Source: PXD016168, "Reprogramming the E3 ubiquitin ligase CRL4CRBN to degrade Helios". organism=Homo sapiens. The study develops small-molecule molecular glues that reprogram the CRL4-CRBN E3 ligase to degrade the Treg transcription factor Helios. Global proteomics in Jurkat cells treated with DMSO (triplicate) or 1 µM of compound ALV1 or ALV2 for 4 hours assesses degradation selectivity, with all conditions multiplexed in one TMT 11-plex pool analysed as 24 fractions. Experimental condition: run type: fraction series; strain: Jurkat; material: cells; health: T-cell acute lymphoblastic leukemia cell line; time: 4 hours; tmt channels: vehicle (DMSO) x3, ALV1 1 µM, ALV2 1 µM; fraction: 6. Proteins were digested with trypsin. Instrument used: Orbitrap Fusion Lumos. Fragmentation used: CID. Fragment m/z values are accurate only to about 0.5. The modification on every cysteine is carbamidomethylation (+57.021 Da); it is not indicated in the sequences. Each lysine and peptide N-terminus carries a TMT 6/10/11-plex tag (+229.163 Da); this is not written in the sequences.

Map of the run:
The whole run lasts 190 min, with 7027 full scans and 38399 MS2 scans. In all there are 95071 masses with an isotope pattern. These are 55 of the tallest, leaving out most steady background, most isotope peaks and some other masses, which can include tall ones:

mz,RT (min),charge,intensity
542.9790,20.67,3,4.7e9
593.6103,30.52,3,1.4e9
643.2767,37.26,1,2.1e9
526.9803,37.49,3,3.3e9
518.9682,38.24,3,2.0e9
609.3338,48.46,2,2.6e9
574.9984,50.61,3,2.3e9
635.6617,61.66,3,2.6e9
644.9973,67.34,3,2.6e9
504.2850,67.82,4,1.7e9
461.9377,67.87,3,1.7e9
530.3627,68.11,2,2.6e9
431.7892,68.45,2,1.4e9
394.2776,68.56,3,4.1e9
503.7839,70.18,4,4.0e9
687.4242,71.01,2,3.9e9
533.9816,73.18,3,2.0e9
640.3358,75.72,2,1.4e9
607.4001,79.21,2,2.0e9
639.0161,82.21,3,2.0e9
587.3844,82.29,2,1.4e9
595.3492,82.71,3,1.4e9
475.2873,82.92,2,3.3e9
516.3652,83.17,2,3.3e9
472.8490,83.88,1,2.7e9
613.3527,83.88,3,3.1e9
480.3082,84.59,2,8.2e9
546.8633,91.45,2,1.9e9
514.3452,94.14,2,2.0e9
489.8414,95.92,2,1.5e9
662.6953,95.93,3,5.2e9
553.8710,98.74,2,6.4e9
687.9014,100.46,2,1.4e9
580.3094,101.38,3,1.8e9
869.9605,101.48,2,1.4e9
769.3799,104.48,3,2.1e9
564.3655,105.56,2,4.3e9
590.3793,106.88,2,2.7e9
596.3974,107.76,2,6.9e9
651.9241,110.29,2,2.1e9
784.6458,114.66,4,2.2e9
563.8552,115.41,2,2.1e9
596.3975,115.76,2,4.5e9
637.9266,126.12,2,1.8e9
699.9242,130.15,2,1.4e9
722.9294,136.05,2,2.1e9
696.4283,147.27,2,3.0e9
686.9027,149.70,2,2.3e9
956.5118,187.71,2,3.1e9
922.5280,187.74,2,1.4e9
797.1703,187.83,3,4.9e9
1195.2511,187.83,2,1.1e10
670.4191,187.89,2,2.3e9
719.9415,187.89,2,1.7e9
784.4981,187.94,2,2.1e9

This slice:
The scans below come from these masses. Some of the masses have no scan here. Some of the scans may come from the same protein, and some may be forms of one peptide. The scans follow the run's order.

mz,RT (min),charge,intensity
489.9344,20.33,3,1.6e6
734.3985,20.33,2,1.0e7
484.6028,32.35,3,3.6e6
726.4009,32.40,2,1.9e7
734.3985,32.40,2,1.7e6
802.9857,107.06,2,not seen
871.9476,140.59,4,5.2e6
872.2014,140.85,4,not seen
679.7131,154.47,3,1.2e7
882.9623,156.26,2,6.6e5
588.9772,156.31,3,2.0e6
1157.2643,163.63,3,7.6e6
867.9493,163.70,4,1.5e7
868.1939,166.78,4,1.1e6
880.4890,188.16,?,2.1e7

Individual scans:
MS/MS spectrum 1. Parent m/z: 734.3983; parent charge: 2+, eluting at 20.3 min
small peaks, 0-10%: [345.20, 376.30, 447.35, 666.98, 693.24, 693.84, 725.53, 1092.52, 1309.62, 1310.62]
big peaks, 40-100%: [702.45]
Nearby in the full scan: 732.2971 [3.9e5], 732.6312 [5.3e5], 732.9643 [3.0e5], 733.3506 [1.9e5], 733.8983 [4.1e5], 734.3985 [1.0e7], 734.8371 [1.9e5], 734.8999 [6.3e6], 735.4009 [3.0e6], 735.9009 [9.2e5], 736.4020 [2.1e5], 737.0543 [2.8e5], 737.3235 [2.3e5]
Ions assigned: y1 at 376.30, y2 at 447.35, b1 at 345.20, b8 at 1092.52, prec-H2O^2 at 725.53
Candidate sequences:
- DM[Oxidation]NQSSLAK (highly likely, 90%)

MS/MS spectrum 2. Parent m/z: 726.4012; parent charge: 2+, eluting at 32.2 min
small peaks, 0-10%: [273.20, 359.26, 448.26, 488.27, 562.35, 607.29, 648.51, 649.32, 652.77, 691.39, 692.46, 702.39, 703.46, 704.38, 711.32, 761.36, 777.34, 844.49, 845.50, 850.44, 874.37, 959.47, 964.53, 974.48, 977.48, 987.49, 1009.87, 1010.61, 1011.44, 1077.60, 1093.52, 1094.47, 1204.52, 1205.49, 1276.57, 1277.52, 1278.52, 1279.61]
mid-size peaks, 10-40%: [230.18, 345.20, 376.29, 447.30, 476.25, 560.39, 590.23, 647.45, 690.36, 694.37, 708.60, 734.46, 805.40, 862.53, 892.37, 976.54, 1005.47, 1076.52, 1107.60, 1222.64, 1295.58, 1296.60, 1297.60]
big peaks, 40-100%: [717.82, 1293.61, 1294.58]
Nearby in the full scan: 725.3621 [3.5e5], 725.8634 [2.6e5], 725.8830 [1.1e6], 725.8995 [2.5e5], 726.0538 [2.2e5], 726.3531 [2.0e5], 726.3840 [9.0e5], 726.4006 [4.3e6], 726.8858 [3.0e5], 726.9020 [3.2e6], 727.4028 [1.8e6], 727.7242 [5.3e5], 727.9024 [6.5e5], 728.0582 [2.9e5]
Relative to scan 1, the neutral mass is about 15.99 Da lighter. The peaks in common include that scan's b1, y1 and y2. Shifted by that mass: scan 1's b8 to 1076.52.
Ions assigned: y1 at 376.29, y2 at 447.30, y3 at 560.39, y4 at 647.45, y5 at 734.46, y6 at 862.53, y7 at 976.54, y8 at 1107.60, b1 at 345.20, b2 at 476.25, b3 at 590.23, b5 at 805.40, b6 at 892.37, b7 at 1005.47, b8 at 1076.52, y1-NH3 at 359.26, y6-H2O at 844.49, y6-NH3 at 845.50, y7-NH3 at 959.47, b6-H2O at 874.37, b7-H2O at 987.49, a3 at 562.35, a4 at 690.36, a5 at 777.34, prec-H2O^2 at 717.82, y4+i at 648.51, b8+i at 1077.60
Candidate sequences:
- DMNQSSLAK (almost certain, 99%)

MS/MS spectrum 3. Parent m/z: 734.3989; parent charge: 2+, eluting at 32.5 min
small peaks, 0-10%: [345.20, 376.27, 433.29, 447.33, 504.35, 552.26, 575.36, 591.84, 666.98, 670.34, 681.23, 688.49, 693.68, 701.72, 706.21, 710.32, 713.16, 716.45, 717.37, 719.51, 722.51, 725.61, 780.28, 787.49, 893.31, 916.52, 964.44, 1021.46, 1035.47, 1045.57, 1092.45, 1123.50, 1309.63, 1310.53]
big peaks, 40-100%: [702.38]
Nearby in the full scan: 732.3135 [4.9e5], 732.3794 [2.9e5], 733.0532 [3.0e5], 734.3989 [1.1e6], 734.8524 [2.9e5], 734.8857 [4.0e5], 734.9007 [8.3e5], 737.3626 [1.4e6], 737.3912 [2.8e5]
Compared with scan 2, the neutral mass is about 16.00 Da heavier. The peaks in common include that scan's y1 and y2. Moved by the same mass: that scan's b7 to 1021.46.
Ions assigned: y1 at 376.27, y2 at 447.33, b7 at 1021.46, prec-H2O^2 at 725.61
Candidate sequences:
- DM[Oxidation]NQSSLAK (highly likely, 90%)

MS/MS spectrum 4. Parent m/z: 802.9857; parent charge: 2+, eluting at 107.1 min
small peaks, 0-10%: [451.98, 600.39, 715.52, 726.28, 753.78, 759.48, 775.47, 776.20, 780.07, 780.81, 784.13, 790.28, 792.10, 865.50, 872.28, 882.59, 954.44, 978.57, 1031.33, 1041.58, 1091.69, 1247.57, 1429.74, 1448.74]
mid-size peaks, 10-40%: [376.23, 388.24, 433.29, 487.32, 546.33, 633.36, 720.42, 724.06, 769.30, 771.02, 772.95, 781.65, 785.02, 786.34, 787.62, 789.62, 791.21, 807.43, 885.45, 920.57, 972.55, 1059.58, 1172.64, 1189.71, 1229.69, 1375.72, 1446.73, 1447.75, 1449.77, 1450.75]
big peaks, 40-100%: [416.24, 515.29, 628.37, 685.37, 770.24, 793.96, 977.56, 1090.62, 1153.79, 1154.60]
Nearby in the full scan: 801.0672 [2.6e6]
Ions assigned: y1 at 376.23, y2 at 433.29, y3 at 546.33, y4 at 633.36, y5 at 720.42, y6 at 807.43, y7 at 920.57, y8 at 977.56, y9 at 1090.62, y10 at 1189.71, b2 at 416.24, b3 at 515.29, b4 at 628.37, b5 at 685.37, b7 at 885.45, b8 at 972.55, b9 at 1059.58, b10 at 1172.64, b11 at 1229.69, y7-H2O^2 at 451.98, b8-H2O at 954.44, b9-H2O at 1041.58, a2 at 388.24, a3 at 487.32, a4 at 600.39, prec-H2O^2 at 793.96, y8+i at 978.57, y9+i at 1091.69
Candidate sequences:
- GEVLGLSSSLGK (almost certain, 99%)

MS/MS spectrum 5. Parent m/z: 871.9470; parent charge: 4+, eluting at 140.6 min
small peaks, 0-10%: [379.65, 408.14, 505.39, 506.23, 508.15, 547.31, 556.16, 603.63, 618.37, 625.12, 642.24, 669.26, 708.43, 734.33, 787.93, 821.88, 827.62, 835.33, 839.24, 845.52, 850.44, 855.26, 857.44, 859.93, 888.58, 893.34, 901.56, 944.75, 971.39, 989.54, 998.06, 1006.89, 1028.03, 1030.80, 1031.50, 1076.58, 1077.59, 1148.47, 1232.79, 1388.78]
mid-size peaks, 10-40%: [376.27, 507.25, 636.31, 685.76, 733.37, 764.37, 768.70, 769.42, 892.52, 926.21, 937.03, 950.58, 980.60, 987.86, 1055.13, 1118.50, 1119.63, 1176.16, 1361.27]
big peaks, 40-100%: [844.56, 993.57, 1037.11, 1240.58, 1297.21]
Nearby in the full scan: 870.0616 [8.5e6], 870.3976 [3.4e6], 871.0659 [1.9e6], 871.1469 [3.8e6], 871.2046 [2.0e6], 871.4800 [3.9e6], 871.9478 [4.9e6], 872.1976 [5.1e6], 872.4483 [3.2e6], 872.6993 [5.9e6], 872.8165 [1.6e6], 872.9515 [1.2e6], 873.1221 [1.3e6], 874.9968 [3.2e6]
Ions assigned: y1 at 376.27, y2 at 507.25, y3 at 636.31, y4 at 764.37, y5 at 892.52, b3^2 at 379.65, b10^2 at 787.93, b11^2 at 844.56, b12^2 at 901.56, b13^2 at 937.03, b14^2 at 980.60, b15^2 at 1037.11, b16^2 at 1118.50, b17^2 at 1176.16, b18^2 at 1240.58, b19^2 at 1297.21, b20^2 at 1361.27, y3-H2O at 618.37, y16-H2O^2 at 1077.59, b15-H2O^2 at 1028.03, y2+i at 508.15, y5+i at 893.34
Candidate sequences:
- NGKPENNTM[Oxidation]NINASIYDEIQQEMK (almost certain, 99%)

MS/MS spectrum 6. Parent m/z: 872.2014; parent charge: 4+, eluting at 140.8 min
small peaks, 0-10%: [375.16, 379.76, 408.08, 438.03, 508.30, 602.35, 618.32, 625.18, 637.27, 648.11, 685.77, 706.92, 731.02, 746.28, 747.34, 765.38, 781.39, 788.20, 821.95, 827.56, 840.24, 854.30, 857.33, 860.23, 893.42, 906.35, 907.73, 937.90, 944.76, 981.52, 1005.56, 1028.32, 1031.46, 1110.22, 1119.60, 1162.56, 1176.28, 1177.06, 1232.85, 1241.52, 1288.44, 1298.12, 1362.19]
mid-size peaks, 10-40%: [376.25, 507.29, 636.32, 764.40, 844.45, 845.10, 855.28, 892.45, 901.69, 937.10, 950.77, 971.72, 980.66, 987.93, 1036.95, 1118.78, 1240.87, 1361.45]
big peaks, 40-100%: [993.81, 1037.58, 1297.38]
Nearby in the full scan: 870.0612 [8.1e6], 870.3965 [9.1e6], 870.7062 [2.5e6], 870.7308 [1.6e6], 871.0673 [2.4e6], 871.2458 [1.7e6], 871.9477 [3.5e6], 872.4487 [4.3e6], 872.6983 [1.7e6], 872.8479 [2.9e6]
Ions assigned: y1 at 376.25, y2 at 507.29, y3 at 636.32, y4 at 764.40, y5 at 892.45, y6 at 1005.56, y9^2 at 706.92, b3^2 at 379.76, b9^2 at 731.02, b11^2 at 844.45, b12^2 at 901.69, b13^2 at 937.10, b14^2 at 980.66, b15^2 at 1036.95, b16^2 at 1118.78, b17^2 at 1176.28, b18^2 at 1240.87, b19^2 at 1297.38, b20^2 at 1361.45, y3-H2O at 618.32, b14-H2O^2 at 971.72, a4 at 827.56, y2+i at 508.30, y3+i at 637.27, y4+i at 765.38, y5+i at 893.42
Candidate sequences:
- NGKPENNTM[Oxidation]NINASIYDEIQQEMK isolated at M+1 (almost certain, 98%)

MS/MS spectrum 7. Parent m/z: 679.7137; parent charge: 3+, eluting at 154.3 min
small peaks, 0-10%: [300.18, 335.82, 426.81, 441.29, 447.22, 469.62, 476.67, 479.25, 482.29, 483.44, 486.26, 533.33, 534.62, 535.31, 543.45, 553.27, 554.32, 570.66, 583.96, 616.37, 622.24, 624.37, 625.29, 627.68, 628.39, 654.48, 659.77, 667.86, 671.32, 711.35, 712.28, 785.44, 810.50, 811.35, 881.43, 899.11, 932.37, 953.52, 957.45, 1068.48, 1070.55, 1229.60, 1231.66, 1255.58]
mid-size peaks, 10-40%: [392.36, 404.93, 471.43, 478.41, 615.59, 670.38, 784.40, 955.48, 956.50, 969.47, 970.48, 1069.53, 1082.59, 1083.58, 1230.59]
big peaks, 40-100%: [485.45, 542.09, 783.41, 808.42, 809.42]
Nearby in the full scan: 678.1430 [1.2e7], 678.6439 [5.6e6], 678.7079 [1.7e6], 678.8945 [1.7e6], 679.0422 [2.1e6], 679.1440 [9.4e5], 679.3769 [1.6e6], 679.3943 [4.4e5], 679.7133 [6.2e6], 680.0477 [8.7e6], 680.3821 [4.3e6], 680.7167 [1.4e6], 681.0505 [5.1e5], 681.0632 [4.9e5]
Ions assigned: y4 at 482.29, y5 at 553.27, y6 at 624.37, y7 at 711.35, y8 at 808.42, y8^2 at 404.93, y9 at 955.48, y9^2 at 478.41, y10 at 1068.48, b3 at 471.43, b5 at 670.38, b6 at 783.41, b6^2 at 392.36, b7 at 969.47, b7^2 at 485.45, b8 at 1082.59, b9 at 1229.60, b9^2 at 615.59, b8^2 or y15^3 at 542.09, b5+i at 671.32, b6+i at 784.40
Candidate sequences:
- SPGAQLWLFPSAAGLHR (almost certain, 99%)

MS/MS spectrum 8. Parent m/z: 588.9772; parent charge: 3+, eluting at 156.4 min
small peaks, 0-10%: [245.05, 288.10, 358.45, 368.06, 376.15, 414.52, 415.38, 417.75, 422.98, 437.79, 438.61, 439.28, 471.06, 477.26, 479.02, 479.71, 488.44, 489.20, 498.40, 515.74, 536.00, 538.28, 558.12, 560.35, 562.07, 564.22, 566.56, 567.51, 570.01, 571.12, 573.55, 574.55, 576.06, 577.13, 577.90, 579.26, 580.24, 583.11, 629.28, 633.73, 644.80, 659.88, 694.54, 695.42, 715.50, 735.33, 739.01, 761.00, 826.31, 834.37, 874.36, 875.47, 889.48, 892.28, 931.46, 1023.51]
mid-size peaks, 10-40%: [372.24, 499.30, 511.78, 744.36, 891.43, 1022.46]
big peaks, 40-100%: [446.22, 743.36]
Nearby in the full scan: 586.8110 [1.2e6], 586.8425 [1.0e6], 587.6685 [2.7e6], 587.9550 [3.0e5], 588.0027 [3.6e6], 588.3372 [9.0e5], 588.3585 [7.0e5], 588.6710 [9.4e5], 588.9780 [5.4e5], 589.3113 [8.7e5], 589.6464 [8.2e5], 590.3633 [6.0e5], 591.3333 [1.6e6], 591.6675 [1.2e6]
Ions assigned: y2 at 288.10, y4 at 499.30, y6 at 743.36, y6^2 at 372.24, y7 at 874.36, y8 at 931.46, y9^2 at 515.74, b4 at 735.33, b5 at 834.37, b5^2 at 417.75, b6 at 891.43, b6^2 at 446.22, b7 at 1022.46, b7^2 at 511.78, y5-NH3 at 629.28, y6+i at 744.36, y7+i at 875.47, b6+i at 892.28, b7+i at 1023.51
Candidate sequences:
- CVVM[Oxidation]VGMPFPNIR (almost certain, 99%)

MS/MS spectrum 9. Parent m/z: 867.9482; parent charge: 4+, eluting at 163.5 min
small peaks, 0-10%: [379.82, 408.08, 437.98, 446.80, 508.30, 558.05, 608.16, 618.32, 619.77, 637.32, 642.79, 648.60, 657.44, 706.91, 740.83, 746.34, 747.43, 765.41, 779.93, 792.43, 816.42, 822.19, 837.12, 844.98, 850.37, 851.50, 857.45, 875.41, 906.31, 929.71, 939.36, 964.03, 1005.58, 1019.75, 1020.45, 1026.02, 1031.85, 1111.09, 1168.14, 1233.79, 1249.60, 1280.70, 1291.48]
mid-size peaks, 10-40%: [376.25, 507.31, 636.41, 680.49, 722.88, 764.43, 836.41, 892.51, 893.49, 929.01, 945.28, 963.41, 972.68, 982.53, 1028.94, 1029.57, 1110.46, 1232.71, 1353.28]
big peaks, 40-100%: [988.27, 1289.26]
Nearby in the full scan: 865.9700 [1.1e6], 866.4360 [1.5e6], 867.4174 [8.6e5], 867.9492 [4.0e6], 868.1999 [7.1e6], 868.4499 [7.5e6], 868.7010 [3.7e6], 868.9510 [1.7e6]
Relative to scan 5, this peptide measures about 16.00 Da lighter. Shared peaks include scan 5's b3^2, y1, y2, y3, y4 and y5. Shifted by that mass, divided by the ion's charge: scan 5's b10^2 to 779.93, b11^2 to 836.41, b13^2 to 929.01, b14^2 to 972.68, b15^2 to 1028.94.
Ions assigned: y1 at 376.25, y2 at 507.31, y3 at 636.41, y4 at 764.43, y5 at 892.51, y5^2 at 446.80, y6 at 1005.58, y8 at 1249.60, y9^2 at 706.91, b3^2 at 379.82, b8^2 at 657.44, b9^2 at 722.88, b10^2 at 779.93, b11^2 at 836.41, b13^2 at 929.01, b14^2 at 972.68, b15^2 at 1028.94, b16^2 at 1110.46, b17^2 at 1168.14, b18^2 at 1232.71, b19^2 at 1289.26, b20^2 at 1353.28, y3-H2O at 618.32, y4-H2O at 746.34, y4-NH3 at 747.43, y5-NH3 at 875.41, b14-H2O^2 at 963.41, b15-H2O^2 or b15-NH3^2 at 1020.45, y2+i at 508.30, y3+i at 637.32, y4+i at 765.41
Candidate sequences:
- NGKPENNTMNINASIYDEIQQEMK (almost certain, 99%)

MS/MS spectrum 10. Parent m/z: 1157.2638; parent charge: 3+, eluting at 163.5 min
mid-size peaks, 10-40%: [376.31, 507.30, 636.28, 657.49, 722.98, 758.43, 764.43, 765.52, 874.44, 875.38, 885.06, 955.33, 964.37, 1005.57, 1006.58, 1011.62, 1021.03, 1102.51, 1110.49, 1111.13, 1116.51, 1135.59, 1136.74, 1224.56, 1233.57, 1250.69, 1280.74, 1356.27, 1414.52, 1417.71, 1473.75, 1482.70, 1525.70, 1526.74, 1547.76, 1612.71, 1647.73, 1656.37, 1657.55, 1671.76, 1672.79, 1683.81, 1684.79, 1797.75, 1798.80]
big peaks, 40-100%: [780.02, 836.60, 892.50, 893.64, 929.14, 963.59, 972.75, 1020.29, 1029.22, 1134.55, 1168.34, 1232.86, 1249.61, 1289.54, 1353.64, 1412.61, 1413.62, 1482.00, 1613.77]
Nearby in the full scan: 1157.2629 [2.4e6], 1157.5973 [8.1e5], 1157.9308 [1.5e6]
Ions assigned: y1 at 376.31, y2 at 507.30, y3 at 636.28, y4 at 764.43, y5 at 892.50, y6 at 1005.57, y7 at 1134.55, y8 at 1249.61, y9 at 1412.61, y10 at 1525.70, y11 at 1612.71, y12 at 1683.81, y13 at 1797.75, y21^2 at 1356.27, b3 at 758.43, b8^2 at 657.49, b9^2 at 722.98, b10^2 at 780.02, b11 at 1671.76, b11^2 at 836.60, b12^2 at 893.64, b13^2 at 929.14, b14^2 at 972.75, b15^2 at 1029.22, b16^2 at 1110.49, b17^2 at 1168.34, b18^2 at 1232.86, b19^2 at 1289.54, b20^2 at 1353.64, b21^2 at 1417.71, b22^2 at 1482.00, y5-H2O at 874.44, y7-H2O at 1116.51, b14-H2O^2 at 963.59, y4+i at 765.52, y5-H2O+i at 875.38, y6+i at 1006.58, y7+i at 1135.59, y8+i at 1250.69, y9+i at 1413.62, b11+i at 1672.79, y12+i at 1684.79
Candidate sequences:
- NGKPENNTMNINASIYDEIQQEMK isolated at M+1 (highly likely, 90%)
- NGKPENNTMNIN[Deamidated]ASIYDEIQQEMK (less likely, 5%)
Deamidation and a 13C precursor both add about 1 Da.

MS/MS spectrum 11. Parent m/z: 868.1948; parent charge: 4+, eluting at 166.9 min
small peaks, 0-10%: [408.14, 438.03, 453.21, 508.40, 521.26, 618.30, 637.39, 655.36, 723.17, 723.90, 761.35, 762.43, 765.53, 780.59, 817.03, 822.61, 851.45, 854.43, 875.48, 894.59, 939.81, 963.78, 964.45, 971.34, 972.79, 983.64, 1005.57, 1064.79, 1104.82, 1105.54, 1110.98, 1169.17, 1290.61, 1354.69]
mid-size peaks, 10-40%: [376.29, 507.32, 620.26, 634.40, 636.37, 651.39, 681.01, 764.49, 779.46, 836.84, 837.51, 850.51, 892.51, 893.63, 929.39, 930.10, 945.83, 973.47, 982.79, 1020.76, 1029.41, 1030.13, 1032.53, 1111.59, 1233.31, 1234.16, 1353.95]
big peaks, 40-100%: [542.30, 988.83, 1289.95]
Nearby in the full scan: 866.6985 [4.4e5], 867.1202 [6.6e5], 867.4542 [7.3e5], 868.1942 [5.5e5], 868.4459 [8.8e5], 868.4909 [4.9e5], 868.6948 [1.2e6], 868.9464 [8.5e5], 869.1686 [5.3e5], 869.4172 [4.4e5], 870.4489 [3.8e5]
Against scan 9, the neutral mass is about 0.99 Da heavier. Shared peaks include that scan's b13^2, b15^2, y1, y2, y3, y4, y5 and y6.
Ions assigned: y1 at 376.29, y2 at 507.32, y3 at 636.37, y4 at 764.49, y5 at 892.51, y6 at 1005.57, b13^2 at 929.39, b14^2 at 973.47, b15^2 at 1029.41, b16^2 at 1110.98, b18^2 at 1233.31, b19^2 at 1289.95, b20^2 at 1353.95, y3-H2O at 618.30, y5-NH3 at 875.48, b15-H2O^2 at 1020.76, b14-NH3^2 or b14-H2O^2 at 964.45, y2+i at 508.40, y3+i at 637.39, y4+i at 765.53
Candidate sequences:
- N[Deamidated]GKPENNTMNINASIYDEIQQEMK (about even, 60%)
- NGKPEN[Deamidated]NTMNINASIYDEIQQEMK (less likely, 10%)
- NGKPENN[Deamidated]TMNINASIYDEIQQEMK (less likely, 10%)
- NGKPENNTMN[Deamidated]INASIYDEIQQEMK (less likely, 5%)
These differ only in where the modification sits.

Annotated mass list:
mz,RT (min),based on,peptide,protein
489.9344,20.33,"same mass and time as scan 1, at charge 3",DM[Oxidation]NQSSLAK,SATB1
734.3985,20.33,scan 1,DM[Oxidation]NQSSLAK,SATB1
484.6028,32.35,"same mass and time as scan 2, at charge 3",DMNQSSLAK,SATB1
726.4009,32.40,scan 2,DMNQSSLAK,SATB1
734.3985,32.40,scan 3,DM[Oxidation]NQSSLAK,SATB1
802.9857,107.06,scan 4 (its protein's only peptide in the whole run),GEVLGLSSSLGK,HPS4 (rests on one peptide)
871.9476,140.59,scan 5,NGKPENNTM[Oxidation]NINASIYDEIQQEMK,SATB1
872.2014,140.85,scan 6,NGKPENNTM[Oxidation]NINASIYDEIQQEMK isolated at M+1,SATB1
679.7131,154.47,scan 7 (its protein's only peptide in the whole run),SPGAQLWLFPSAAGLHR,HERC5 (rests on one peptide)
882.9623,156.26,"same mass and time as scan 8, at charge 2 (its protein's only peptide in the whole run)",CVVM[Oxidation]VGMPFPNIR,DDX11 (or a close relative) (rests on one peptide)
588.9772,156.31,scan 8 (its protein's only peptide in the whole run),CVVM[Oxidation]VGMPFPNIR,DDX11 (or a close relative) (rests on one peptide)
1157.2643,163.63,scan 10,NGKPENNTMNINASIYDEIQQEMK isolated at M+1,SATB1
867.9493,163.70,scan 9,NGKPENNTMNINASIYDEIQQEMK,SATB1
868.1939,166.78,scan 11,N[Deamidated]GKPENNTMNINASIYDEIQQEMK (site uncertain),SATB1
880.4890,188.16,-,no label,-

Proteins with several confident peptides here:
- Scans 1, 2, 3, 5, 6, 9, 10 and 11: 2 peptides of DNA-binding protein SATB1 (SATB1, Q01826). These scans cover residues 199-207 and 484-507 of its 763 residues.